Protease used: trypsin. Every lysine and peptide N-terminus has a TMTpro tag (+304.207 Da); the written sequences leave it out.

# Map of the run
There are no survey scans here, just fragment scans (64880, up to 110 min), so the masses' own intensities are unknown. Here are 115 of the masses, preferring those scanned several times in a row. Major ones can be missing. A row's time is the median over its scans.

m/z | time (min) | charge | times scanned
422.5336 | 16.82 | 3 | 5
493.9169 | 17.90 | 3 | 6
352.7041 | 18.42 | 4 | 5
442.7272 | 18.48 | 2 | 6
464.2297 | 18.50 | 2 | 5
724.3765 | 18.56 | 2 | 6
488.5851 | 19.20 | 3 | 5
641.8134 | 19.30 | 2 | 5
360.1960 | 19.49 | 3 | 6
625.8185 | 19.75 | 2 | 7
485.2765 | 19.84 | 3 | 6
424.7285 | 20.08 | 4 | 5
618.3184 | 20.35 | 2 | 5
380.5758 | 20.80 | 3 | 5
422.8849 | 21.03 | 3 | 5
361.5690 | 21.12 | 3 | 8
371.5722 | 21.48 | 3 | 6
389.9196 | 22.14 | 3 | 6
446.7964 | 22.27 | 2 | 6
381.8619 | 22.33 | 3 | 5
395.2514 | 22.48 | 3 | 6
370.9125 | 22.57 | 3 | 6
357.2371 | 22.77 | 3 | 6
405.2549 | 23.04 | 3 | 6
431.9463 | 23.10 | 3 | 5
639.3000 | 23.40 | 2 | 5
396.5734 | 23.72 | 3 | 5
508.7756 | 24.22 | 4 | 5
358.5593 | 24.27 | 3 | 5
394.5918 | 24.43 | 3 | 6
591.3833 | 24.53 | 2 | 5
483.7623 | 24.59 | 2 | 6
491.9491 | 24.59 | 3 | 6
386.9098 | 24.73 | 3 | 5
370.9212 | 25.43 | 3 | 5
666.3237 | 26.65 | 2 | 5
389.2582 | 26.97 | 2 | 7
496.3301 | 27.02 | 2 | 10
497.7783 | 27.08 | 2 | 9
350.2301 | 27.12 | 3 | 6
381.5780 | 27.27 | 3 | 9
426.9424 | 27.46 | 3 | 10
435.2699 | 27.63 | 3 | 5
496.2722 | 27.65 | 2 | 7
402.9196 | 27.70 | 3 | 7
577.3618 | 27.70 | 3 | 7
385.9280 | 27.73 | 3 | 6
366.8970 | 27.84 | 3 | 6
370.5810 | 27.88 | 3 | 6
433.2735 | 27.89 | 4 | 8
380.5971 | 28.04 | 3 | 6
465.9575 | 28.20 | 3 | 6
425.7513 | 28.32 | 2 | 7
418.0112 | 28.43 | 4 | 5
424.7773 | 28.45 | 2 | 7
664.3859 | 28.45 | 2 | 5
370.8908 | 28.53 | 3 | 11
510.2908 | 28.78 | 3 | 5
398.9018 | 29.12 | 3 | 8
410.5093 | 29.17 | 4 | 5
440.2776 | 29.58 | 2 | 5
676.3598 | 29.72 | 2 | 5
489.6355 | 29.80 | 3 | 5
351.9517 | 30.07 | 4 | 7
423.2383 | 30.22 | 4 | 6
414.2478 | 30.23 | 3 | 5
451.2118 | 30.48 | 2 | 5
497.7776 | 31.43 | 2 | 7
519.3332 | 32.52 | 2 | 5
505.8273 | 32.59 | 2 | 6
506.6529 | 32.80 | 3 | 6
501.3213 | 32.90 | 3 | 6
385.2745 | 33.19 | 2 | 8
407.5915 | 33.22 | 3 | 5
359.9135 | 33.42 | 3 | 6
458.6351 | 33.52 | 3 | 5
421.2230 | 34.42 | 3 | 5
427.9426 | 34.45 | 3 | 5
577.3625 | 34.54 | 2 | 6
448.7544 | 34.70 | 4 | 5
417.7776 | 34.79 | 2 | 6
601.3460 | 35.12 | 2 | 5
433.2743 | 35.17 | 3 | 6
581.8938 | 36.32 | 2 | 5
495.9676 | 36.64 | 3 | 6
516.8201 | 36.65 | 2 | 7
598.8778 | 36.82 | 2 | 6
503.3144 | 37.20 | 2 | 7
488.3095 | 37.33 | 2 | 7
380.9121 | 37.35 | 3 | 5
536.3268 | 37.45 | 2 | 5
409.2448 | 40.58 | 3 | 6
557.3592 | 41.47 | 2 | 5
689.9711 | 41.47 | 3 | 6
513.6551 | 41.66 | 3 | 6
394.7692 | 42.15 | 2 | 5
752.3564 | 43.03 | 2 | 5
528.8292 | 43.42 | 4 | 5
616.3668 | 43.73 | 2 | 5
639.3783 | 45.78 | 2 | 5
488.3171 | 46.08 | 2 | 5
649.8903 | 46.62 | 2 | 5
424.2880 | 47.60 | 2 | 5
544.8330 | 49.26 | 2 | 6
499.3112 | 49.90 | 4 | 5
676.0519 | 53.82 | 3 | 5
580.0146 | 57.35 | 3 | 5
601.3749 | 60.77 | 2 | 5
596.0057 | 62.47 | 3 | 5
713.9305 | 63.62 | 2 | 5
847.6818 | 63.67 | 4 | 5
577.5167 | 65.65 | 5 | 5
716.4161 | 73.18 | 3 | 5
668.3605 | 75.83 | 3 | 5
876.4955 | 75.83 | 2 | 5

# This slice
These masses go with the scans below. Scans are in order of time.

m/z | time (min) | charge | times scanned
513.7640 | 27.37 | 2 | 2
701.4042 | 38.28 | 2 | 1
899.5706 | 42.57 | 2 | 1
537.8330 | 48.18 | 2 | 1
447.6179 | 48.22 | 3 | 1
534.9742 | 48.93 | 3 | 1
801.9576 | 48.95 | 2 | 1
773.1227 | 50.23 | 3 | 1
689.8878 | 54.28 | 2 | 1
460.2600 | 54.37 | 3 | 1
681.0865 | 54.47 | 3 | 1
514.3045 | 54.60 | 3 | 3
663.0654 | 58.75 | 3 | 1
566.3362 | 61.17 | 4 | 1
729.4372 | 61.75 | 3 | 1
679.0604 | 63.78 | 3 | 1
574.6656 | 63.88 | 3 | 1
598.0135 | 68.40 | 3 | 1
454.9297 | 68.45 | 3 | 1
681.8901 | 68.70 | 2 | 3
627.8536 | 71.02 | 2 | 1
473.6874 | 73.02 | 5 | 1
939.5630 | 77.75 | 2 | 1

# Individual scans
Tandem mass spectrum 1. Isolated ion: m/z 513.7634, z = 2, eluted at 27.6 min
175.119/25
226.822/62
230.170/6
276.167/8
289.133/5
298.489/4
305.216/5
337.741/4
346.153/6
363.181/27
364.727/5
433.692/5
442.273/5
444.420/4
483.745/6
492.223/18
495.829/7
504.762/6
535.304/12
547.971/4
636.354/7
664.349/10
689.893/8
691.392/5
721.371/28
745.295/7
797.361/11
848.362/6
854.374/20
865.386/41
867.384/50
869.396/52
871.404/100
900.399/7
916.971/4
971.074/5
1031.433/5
Proposed peptide: no peptide assigned

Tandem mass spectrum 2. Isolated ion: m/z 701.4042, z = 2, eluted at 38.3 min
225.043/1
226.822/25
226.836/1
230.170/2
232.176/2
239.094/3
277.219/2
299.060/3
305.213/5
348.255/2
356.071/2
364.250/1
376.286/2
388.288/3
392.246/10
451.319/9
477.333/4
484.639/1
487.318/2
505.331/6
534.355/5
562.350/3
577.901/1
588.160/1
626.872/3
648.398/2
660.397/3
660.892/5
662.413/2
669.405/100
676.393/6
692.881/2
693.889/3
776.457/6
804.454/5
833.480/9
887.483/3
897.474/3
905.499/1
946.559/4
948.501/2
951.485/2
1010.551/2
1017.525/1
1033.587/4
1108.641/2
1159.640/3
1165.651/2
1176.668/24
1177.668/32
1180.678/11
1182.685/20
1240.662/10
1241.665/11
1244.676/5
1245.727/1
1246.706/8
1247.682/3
Proposed peptide: SIGNQM[+15.9949]K (99%)
Interpreted peaks: 305.21 intact tag; 364.25 a1+; 392.25 b1+; 451.32 y1+; 477.33 a2+; 487.32 b2-H2O+; 505.33 b2+; 534.36 a3+; 562.35 b3+; 648.40 a4+; 662.41 y3-CH4SO+; 669.41 parent-CH4SO++; 676.39 b4+; 776.46 a5+; 804.45 b5+; 833.48 y5-CH4SO+; 887.48 b6-CH4SO+; 897.47 y5+; 946.56 y6-CH4SO+; 951.49 b6+; 1010.55 y6+

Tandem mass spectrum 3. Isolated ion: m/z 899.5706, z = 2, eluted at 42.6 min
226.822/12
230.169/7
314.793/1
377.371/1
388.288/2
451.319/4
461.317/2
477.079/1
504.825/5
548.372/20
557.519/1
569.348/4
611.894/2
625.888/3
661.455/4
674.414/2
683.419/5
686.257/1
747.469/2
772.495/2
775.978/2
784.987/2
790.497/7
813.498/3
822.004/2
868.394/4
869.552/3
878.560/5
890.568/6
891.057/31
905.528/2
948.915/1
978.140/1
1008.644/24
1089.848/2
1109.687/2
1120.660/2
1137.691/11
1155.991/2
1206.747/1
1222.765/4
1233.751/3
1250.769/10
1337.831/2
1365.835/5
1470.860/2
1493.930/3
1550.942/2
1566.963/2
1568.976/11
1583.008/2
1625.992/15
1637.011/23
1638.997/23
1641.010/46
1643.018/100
Proposed peptide: RKDELPK (99%)
Interpreted peaks: 451.32 y1+; 461.32 b1+; 548.37 y2+; 569.35 b4++; 625.89 b5++; 661.46 y3+; 674.41 b6++; 772.50 y4-H2O+; 790.50 y4+; 890.57 parent-H2O++; 891.06 parent-NH3++; 905.53 y5+; 1008.64 b3+; 1109.69 a4+; 1120.66 b4-NH3+; 1137.69 b4+; 1233.75 b5-NH3+; 1250.77 b5+; 1337.83 y6+

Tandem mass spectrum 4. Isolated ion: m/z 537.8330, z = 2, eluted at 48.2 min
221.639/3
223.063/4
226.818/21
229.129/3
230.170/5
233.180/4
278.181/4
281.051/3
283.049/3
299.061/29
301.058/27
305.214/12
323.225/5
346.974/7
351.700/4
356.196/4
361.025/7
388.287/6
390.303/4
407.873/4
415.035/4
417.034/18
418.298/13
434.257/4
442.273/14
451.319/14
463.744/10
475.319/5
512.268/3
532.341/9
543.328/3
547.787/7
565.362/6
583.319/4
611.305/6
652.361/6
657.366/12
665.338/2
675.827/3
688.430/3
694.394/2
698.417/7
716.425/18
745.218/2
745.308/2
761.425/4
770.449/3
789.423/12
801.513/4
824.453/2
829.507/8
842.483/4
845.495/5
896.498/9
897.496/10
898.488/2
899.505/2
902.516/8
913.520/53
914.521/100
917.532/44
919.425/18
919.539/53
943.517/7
Proposed peptide: LGGPSIAR (55%)
Interpreted peaks: 229.13 y2-NH3+; 305.21 intact tag; 390.30 a1+; 418.30 b1+; 475.32 b2+; 532.34 b3+; 543.33 y5+; 583.32 y6-NH3+; 657.37 y7+; 688.43 a5+; 698.42 b5-H2O+; 716.43 b5+; 801.51 a6+; 829.51 b6+

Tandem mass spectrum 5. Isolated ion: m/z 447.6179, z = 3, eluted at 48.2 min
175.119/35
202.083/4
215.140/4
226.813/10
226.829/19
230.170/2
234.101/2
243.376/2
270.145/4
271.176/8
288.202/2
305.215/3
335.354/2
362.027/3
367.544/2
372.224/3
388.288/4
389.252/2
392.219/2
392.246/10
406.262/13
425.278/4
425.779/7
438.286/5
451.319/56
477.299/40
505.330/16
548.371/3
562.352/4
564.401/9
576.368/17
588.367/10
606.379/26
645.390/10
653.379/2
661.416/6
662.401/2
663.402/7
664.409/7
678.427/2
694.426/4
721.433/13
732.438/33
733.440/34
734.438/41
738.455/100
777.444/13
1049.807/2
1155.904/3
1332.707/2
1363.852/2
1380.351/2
Proposed peptide: TAVSNIK (99%)
Interpreted peaks: 305.22 intact tag; 406.26 b1+; 451.32 y1+; 477.30 b2+; 548.37 a3+; 564.40 y2+; 576.37 b3+; 645.39 b4-H2O+; 661.42 y3-NH3+; 663.40 b4+; 777.44 b5+

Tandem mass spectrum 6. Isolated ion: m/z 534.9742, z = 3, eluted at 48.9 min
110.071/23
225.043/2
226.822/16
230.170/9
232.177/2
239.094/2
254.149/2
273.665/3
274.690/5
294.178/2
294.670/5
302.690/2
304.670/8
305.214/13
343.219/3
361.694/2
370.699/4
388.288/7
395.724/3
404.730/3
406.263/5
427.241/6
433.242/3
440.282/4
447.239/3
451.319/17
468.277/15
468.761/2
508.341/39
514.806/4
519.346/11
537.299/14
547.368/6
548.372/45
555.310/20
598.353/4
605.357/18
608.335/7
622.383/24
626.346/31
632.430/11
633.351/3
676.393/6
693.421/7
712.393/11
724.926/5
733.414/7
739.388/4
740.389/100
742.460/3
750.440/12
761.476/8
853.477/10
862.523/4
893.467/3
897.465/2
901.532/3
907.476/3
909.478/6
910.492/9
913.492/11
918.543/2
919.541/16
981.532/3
Proposed peptide: YSANLGANGK (99%)
Interpreted peaks: 305.21 intact tag; 440.28 a1+; 451.32 y1+; 468.28 b1+; 508.34 y2+; 537.30 b2-H2O+; 555.31 b2+; 598.35 a3+; 605.36 y3-NH3+; 608.34 b3-H2O+; 622.38 y3+; 626.35 b3+; 676.39 y4-NH3+; 693.42 y4+; 712.39 a4+; 733.41 y5-NH3+; 740.39 b4+; 750.44 y5+; 853.48 b5+; 893.47 b6-NH3+; 910.49 b6+; 981.53 b7+
Another precursor seems to contribute: TLIETGHPK, charge 3, m/z 535.33; its peaks: 519.35 b2+; 548.37 y2+; 632.43 b3+; 761.48 b4+; 862.52 b5+; 919.54 b6+

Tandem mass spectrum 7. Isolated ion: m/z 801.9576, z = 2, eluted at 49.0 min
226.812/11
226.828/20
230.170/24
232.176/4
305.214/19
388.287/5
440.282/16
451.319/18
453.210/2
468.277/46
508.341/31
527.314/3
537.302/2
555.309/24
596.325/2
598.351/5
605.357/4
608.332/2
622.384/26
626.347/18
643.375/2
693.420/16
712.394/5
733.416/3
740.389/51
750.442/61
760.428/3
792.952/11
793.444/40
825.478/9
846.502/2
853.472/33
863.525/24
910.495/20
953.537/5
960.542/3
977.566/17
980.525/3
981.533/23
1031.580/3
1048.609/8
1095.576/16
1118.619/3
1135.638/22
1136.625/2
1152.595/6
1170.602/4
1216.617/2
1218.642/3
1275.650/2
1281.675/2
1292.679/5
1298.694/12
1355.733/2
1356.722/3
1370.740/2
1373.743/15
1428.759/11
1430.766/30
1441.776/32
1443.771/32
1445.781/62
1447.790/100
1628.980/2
Same neutral mass as scan 6, in a different charge state and at about the same time. Shared peaks include scan 6's b5+, b6+, b7+, y1+, y2+, y3+, y4+ and y5+.
Proposed peptide: YSANLGANGK (99%)
Interpreted peaks: 305.21 intact tag; 440.28 a1+; 451.32 y1+; 468.28 b1+; 508.34 y2+; 527.31 a2+; 537.30 b2-H2O+; 555.31 b2+; 598.35 a3+; 605.36 y3-NH3+; 608.33 b3-H2O+; 622.38 y3+; 626.35 b3+; 693.42 y4+; 712.39 a4+; 733.42 y5-NH3+; 740.39 b4+; 750.44 y5+; 792.95 parent-H2O++; 793.44 parent-NH3++; 825.48 a5+; 846.50 y6-NH3+; 853.47 b5+; 863.53 y6+; 910.50 b6+; 953.54 a7+; 960.54 y7-NH3+; 977.57 y7+; 981.53 b7+; 1031.58 y8-NH3+; 1048.61 y8+; 1095.58 b8+; 1118.62 y9-NH3+; 1135.64 y9+; 1152.60 b9+

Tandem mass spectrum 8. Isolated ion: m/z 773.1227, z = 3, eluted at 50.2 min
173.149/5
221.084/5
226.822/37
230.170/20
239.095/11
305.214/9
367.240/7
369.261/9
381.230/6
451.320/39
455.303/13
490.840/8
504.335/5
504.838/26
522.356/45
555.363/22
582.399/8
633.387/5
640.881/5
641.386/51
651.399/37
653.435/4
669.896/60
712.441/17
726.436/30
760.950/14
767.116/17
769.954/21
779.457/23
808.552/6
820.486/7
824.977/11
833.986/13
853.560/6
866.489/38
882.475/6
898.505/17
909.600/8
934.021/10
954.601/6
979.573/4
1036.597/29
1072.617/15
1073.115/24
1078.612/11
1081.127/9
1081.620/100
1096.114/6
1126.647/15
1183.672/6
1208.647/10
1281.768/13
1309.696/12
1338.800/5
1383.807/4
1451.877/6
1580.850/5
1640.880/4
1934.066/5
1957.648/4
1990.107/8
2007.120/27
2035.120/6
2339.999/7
Proposed peptide: KATVTGDGLSQEAK (99%)
Interpreted peaks: 305.21 intact tag; 369.26 b1++; 381.23 y4-H2O++; 451.32 y1+; 455.30 b3++; 504.84 b4++; 522.36 y2+; 555.36 b5++; 633.39 y3-H2O+; 641.39 b7++; 651.40 y3+; 669.90 b8++; 726.44 b9++; 760.95 b10-H2O++; 767.12 parent-H2O+++; 769.95 b10++; 779.46 y4+; 808.55 b2+; 824.98 b11-H2O++; 833.99 b11++; 866.49 y5+; 898.51 b12++; 909.60 b3+; 934.02 b13++; 979.57 y6+; 1036.60 y7+; 1208.65 y9+; 1281.77 b7+; 1309.70 y10+; 1451.88 b9+; 1580.85 y13+

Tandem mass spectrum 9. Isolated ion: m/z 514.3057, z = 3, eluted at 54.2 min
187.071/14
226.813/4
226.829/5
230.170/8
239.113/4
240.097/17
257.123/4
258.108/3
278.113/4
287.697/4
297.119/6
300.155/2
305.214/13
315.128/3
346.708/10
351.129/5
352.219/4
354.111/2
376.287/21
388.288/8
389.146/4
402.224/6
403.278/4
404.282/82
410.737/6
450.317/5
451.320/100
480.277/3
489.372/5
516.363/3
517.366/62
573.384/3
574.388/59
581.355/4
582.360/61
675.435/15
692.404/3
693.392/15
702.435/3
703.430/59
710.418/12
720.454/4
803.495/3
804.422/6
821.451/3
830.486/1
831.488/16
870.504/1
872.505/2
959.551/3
Proposed peptide: VIGEQQMK (99%)
Interpreted peaks: 187.07 int. GE; 240.10 int. EQ-H2O; 257.12 int. QQ; 258.11 int. EQ; 297.12 int. GEQ-H2O; 300.16 int. IGE; 305.21 intact tag; 315.13 int. GEQ; 376.29 a1+; 404.28 b1+; 451.32 y1+; 489.37 a2+; 517.37 b2+; 574.39 b3+; 582.36 y2+; 675.44 a4+; 692.40 y3-H2O+; 693.39 y3-NH3+; 703.43 b4+; 710.42 y3+; 803.50 a5+; 821.45 y4-NH3+; 831.49 b5+; 959.55 b6+

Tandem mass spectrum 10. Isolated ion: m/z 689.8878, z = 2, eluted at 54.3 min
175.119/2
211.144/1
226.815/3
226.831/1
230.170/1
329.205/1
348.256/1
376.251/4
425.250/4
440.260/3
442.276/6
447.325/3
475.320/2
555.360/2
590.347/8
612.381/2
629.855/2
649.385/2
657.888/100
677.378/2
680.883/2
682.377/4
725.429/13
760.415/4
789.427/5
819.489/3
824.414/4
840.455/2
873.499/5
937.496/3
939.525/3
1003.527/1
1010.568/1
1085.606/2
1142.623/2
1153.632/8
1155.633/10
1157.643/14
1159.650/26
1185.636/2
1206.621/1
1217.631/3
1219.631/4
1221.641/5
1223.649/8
Proposed peptide: AVDSM[+15.9949]IPIGR (99%)
Interpreted peaks: 175.12 y1+; 348.26 a1+; 376.25 b1+; 425.25 y4-NH3+; 442.28 y4+; 447.33 a2+; 475.32 b2+; 555.36 y5+; 590.35 b3+; 649.39 a4+; 657.89 parent-CH4SO++; 677.38 b4+; 680.88 parent-H2O++; 725.43 y7-CH4SO+; 760.42 b5-CH4SO+; 789.43 y7+; 824.41 b5+; 840.46 y8-CH4SO+; 873.50 b6-CH4SO+; 937.50 b6+; 939.53 y9-CH4SO+; 1003.53 y9+

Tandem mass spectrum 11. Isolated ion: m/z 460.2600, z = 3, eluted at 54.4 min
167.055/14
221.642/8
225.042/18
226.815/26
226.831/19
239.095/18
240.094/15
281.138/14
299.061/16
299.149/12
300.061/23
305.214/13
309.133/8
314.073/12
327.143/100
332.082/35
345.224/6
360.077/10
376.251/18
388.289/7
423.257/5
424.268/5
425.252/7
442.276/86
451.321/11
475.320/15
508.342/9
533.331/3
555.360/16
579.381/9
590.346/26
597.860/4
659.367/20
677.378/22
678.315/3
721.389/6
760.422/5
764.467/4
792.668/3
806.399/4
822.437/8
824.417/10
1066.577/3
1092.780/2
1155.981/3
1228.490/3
The same neutral mass as scan 10, at another charge and at about the same time. The peaks in common include scan 10's b1+, b2+, b3+, b4+, b5+, y4+ and y5+.
Proposed peptide: AVDSM[+15.9949]IPIGR (99%)
Interpreted peaks: 221.64 y4++; 305.21 intact tag; 345.22 y3+; 376.25 b1+; 424.27 y4-H2O+; 425.25 y4-NH3+; 442.28 y4+; 475.32 b2+; 555.36 y5+; 590.35 b3+; 659.37 b4-H2O+; 677.38 b4+; 806.40 b5-H2O+; 824.42 b5+

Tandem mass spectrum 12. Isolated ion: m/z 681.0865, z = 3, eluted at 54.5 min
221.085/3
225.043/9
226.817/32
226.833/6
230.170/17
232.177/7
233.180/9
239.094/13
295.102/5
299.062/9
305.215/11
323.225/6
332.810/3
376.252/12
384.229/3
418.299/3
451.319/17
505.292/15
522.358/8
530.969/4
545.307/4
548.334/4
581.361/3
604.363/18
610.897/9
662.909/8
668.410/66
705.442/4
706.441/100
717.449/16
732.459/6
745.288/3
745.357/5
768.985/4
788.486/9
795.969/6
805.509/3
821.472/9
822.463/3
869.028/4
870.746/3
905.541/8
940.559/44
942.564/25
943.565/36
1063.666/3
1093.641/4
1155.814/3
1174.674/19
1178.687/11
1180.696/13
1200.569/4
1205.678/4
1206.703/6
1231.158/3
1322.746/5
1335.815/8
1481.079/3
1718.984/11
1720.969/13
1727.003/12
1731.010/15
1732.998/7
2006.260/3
Proposed peptide: AEVLAKDPSAK (99%)
Interpreted peaks: 305.22 intact tag; 376.25 b1+; 451.32 y1+; 505.29 b2+; 522.36 y2+; 548.33 int. KD; 604.36 b3+; 610.90 b6++; 662.91 y7++; 668.41 b7++; 706.44 y4+; 717.45 b4+; 732.46 int. LAKD; 768.99 y9++; 788.49 b5+; 795.97 b10++; 821.47 y5+; 1335.82 b7+

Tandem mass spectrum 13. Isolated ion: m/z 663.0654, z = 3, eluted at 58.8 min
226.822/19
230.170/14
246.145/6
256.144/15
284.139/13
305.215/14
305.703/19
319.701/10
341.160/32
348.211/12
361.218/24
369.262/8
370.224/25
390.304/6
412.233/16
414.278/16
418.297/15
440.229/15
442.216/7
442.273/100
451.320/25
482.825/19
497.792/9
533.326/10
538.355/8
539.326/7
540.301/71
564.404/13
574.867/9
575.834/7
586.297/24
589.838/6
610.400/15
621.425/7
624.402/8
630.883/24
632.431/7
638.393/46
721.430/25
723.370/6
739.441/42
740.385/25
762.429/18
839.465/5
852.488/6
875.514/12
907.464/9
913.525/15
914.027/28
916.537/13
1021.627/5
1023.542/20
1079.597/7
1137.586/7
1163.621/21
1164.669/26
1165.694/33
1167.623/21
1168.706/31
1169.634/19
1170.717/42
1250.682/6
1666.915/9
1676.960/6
Proposed peptide: KINPSVPPELER (90%)
Interpreted peaks: 305.22 intact tag; 369.26 b1++; 482.83 b3++; 574.87 b5++; 624.40 b6++; 723.37 y6-NH3+; 740.39 y6+; 839.47 y7+; 1023.54 y9+; 1137.59 y10+; 1250.68 y11+

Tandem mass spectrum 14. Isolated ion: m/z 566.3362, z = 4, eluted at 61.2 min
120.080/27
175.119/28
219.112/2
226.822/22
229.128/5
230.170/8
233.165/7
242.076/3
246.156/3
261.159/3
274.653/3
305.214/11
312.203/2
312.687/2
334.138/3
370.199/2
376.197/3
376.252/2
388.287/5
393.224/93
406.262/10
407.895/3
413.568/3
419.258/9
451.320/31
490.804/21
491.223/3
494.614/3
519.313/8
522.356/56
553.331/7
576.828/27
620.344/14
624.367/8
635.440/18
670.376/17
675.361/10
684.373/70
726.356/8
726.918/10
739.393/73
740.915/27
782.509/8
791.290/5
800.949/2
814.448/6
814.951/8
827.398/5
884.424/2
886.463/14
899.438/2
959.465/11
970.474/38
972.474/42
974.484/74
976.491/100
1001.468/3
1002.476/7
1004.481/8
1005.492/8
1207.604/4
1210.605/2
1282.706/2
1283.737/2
Proposed peptide: NEKGDSQIFIAK (99%)
Interpreted peaks: 120.08 immonium F; 305.21 intact tag; 419.26 b1+; 451.32 y1+; 490.80 b3++; 519.31 b4++; 522.36 y2+; 576.83 b5++; 620.34 b6++; 635.44 y3+; 675.36 b7-H2O++; 684.37 b7++; 740.92 b8++; 782.51 y4+; 814.45 b9++; 814.95 b9++ M+1

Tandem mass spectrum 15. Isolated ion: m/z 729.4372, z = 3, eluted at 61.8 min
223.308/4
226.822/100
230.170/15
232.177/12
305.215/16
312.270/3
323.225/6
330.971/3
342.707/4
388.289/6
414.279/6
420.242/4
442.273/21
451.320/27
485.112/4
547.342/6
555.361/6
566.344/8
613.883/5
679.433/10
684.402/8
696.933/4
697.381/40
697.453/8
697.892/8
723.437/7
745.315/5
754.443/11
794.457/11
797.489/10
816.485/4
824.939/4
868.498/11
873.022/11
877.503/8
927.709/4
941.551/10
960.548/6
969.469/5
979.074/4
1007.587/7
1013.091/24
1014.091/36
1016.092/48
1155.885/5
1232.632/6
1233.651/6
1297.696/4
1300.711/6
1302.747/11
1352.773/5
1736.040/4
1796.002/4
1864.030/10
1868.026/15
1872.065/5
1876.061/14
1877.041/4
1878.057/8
Proposed peptide: HLELYKDIDK (99%)
Interpreted peaks: 305.22 intact tag; 342.71 b3++; 414.28 a1+; 442.27 b1+; 451.32 y1+; 555.36 b2+; 566.34 y2+; 613.88 y5++; 679.43 y3+; 684.40 b3+; 696.93 b6++; 723.44 parent-H2O+++; 754.44 b7++; 794.46 y4+; 797.49 b4+; 816.49 y8++; 868.50 b9++; 873.02 y9++; 960.55 b5+

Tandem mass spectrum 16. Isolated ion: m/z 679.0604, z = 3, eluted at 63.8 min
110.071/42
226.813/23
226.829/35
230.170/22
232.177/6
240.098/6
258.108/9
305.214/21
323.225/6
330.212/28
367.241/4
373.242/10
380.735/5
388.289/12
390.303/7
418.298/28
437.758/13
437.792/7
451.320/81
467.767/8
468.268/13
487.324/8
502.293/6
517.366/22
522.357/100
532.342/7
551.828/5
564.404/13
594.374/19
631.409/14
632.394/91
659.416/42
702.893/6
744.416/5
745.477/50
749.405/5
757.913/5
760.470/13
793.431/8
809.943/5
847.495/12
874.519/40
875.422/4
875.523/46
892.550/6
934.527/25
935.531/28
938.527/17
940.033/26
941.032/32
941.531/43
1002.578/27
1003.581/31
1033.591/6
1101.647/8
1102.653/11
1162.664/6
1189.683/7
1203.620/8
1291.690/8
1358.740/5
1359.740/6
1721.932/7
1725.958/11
Proposed peptide: LVDIEQVSSTHAK (99%)
Interpreted peaks: 110.07 immonium H; 240.10 int. EQ-H2O; 258.11 int. EQ; 305.21 intact tag; 330.21 y3++; 380.74 y4++; 390.30 a1+; 418.30 b1+; 451.32 y1+; 467.77 y6++; 517.37 b2+; 522.36 y2+; 632.39 b3+; 659.42 y3+; 745.48 b4+; 760.47 y4+; 847.50 y5+; 874.52 b5+; 934.53 y6+; 935.53 y6+ M+1; 1002.58 b6+; 1003.58 b6+ M+1; 1033.59 y7+; 1101.65 b7+; 1358.74 b10-H2O+; 1359.74 b10-NH3+

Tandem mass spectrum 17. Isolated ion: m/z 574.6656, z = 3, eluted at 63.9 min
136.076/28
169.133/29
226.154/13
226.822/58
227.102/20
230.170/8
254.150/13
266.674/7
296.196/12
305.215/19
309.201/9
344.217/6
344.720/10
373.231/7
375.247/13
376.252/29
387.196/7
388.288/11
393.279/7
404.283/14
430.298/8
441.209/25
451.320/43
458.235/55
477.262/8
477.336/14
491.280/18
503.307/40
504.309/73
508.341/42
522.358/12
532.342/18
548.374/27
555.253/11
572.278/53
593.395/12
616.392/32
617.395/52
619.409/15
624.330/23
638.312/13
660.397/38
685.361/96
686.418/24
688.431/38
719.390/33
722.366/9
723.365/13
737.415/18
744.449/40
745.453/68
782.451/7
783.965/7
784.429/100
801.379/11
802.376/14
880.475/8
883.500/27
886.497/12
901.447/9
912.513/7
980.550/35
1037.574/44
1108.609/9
Proposed peptide: VQERYGYAK (85%)
Interpreted peaks: 136.08 immonium Y; 305.22 intact tag; 404.28 b1+; 451.32 y1+; 522.36 y2+; 532.34 b2+; 980.55 b5+; 1037.57 b6+

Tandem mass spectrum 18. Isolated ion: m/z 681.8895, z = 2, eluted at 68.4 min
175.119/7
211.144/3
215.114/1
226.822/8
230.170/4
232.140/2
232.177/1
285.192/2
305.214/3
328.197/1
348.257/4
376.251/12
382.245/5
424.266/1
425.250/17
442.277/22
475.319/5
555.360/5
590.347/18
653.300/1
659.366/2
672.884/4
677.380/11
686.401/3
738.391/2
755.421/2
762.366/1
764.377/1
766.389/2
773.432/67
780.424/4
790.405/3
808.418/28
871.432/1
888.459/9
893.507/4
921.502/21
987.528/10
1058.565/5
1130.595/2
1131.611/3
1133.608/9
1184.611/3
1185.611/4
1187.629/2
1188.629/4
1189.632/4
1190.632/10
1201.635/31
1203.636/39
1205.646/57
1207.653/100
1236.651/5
Against scan 11, the neutral mass is about 15.99 Da lighter. The peaks in common include that scan's b1+, b2+, b3+, b4+, y4+ and y5+. Shifted by that mass: that scan's b5+ to 808.42.
Proposed peptide: AVDSMIPIGR (99%)
Interpreted peaks: 175.12 y1+; 211.14 int. IP; 215.11 y2-NH3+; 232.14 y2+; 305.21 intact tag; 328.20 y3-NH3+; 348.26 a1+; 376.25 b1+; 424.27 y4-H2O+; 425.25 y4-NH3+; 442.28 y4+; 475.32 b2+; 555.36 y5+; 590.35 b3+; 659.37 b4-H2O+; 672.88 parent-H2O++; 677.38 b4+; 686.40 y6+; 755.42 y7-H2O+; 773.43 y7+; 780.42 a5+; 790.41 b5-H2O+; 808.42 b5+; 871.43 y8-NH3+; 888.46 y8+; 893.51 a6+; 921.50 b6+; 987.53 y9+

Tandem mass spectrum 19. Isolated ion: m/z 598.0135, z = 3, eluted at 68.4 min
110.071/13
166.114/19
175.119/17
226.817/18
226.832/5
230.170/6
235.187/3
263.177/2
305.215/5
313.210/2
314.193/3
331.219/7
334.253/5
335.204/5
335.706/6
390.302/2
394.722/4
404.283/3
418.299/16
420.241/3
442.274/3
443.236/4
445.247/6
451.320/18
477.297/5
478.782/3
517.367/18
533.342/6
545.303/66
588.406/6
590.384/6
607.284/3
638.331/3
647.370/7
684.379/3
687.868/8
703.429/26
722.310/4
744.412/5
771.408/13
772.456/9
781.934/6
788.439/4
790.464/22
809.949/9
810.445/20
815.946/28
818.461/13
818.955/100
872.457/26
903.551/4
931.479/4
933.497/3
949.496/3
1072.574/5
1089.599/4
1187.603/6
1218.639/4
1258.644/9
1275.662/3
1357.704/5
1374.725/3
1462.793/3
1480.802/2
Proposed peptide: LVADSITSQLERR (99%)
Interpreted peaks: 166.11 y2++; 175.12 y1+; 305.22 intact tag; 313.21 y2-H2O+; 314.19 y2-NH3+; 331.22 y2+; 390.30 a1+; 394.72 y6++; 418.30 b1+; 443.24 y3-NH3+; 445.25 y7++; 517.37 b2+; 545.30 y9++; 588.41 b3+; 638.33 y11++; 684.38 y5-NH3+; 687.87 y12++; 703.43 b4+; 771.41 y6-NH3+; 772.46 b5-H2O+; 788.44 y6+; 790.46 b5+; 872.46 y7-NH3+; 903.55 b6+; 1072.57 y9-NH3+; 1089.60 y9+; 1187.60 y10-NH3+; 1258.64 y11-NH3+; 1275.66 y11+; 1357.70 y12-NH3+; 1374.73 y12+

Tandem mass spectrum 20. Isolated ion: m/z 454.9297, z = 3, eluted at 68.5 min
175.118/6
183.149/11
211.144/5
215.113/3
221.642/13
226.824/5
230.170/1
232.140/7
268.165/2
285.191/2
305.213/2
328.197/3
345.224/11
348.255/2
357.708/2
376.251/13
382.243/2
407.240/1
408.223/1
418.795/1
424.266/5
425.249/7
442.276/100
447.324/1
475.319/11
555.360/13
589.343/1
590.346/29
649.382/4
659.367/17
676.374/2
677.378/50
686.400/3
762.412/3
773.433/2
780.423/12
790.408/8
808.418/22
The same neutral mass as scan 18, in a different charge state and at about the same time. The peaks in common include that scan's b4+, b5+, y1+, y2+, y4+, y5+, y6+ and y7+.
Proposed peptide: AVDSMIPIGR (99%)
Interpreted peaks: 175.12 y1+; 183.15 int. IP-CO; 211.14 int. IP; 215.11 y2-NH3+; 221.64 y4++; 232.14 y2+; 268.17 int. PIG; 305.21 intact tag; 328.20 y3-NH3+; 345.22 y3+; 348.26 a1+; 376.25 b1+; 424.27 y4-H2O+; 425.25 y4-NH3+; 442.28 y4+; 447.32 a2+; 475.32 b2+; 555.36 y5+; 590.35 b3+; 649.38 a4+; 659.37 b4-H2O+; 677.38 b4+; 686.40 y6+; 773.43 y7+; 780.42 a5+; 790.41 b5-H2O+; 808.42 b5+

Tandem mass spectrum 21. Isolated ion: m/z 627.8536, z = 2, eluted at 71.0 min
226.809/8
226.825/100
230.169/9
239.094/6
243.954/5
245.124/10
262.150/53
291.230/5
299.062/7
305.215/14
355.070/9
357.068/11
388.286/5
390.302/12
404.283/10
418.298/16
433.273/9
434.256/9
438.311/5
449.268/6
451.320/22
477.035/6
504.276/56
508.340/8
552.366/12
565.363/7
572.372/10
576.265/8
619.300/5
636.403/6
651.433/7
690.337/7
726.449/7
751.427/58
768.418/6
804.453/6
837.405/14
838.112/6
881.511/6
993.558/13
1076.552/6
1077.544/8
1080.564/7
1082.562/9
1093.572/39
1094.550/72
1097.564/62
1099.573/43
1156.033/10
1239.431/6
Proposed peptide: IFADIESR (99%)
Interpreted peaks: 245.12 y2-NH3+; 262.15 y2+; 305.22 intact tag; 390.30 a1+; 418.30 b1+; 504.28 y4+; 565.36 b2+; 619.30 y5+; 636.40 b3+; 690.34 y6+; 751.43 b4+; 837.41 y7+; 993.56 b6+

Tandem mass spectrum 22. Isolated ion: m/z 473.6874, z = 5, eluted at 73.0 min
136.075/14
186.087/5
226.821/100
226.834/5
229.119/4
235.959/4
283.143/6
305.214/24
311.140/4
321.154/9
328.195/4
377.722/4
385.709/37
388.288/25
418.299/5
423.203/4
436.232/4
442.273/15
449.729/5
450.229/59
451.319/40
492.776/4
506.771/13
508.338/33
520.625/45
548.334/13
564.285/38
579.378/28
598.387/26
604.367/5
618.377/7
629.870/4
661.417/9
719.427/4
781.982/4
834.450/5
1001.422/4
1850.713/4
Proposed peptide: HVGGDELDKLLAGK (99%)
Interpreted peaks: 229.12 int. LD; 305.21 intact tag; 328.20 b4++; 385.71 b5++; 442.27 b1+; 450.23 b6++; 451.32 y1+; 506.77 b7++; 508.34 y2+; 520.63 b9+++; 548.33 int. DK; 564.29 b8++; 579.38 y3+; 661.42 int. LDK

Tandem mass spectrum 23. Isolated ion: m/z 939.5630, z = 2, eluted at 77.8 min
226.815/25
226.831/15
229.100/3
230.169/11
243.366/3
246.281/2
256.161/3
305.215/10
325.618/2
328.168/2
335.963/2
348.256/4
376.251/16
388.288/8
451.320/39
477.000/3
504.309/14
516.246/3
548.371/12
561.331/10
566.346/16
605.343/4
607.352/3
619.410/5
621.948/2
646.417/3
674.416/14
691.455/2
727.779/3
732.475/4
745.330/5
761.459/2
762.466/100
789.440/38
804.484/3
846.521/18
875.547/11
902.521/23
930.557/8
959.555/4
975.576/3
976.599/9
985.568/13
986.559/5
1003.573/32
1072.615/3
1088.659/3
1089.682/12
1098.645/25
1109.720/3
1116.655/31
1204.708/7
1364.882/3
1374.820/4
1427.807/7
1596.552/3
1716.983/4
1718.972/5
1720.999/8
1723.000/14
Proposed peptide: AQGLDLTIPVDK (99%)
Interpreted peaks: 305.22 intact tag; 348.26 a1+; 376.25 b1+; 451.32 y1+; 504.31 b2+; 561.33 b3+; 566.35 y2+; 646.42 a4+; 674.42 b4+; 762.47 y4+; 789.44 b5+; 875.55 y5+; 902.52 b6+; 930.56 parent-H2O++; 975.58 a7+; 976.60 y6+; 985.57 b7-H2O+; 1003.57 b7+; 1088.66 a8+; 1089.68 y7+; 1098.65 b8-H2O+; 1116.66 b8+; 1204.71 y8+; 1374.82 y10+; 1427.81 b11+

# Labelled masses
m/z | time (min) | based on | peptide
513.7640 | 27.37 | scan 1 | unknown
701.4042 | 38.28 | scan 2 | SIGNQM[+15.9949]K
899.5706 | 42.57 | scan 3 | RKDELPK
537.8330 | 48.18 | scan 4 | LGGPSIAR (uncertain)
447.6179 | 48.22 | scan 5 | TAVSNIK
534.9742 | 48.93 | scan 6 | YSANLGANGK
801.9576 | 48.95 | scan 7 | YSANLGANGK
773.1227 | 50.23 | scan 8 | KATVTGDGLSQEAK
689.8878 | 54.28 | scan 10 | AVDSM[+15.9949]IPIGR
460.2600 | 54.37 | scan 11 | AVDSM[+15.9949]IPIGR
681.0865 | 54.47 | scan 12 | AEVLAKDPSAK
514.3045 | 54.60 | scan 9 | VIGEQQMK
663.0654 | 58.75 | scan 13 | KINPSVPPELER
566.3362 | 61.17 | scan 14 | NEKGDSQIFIAK
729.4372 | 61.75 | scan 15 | HLELYKDIDK
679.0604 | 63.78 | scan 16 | LVDIEQVSSTHAK
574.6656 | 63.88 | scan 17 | VQERYGYAK
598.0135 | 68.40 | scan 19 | LVADSITSQLERR
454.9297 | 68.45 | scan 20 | AVDSMIPIGR
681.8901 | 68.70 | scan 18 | AVDSMIPIGR
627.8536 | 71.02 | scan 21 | IFADIESR
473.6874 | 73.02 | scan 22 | HVGGDELDKLLAGK
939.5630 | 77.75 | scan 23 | AQGLDLTIPVDK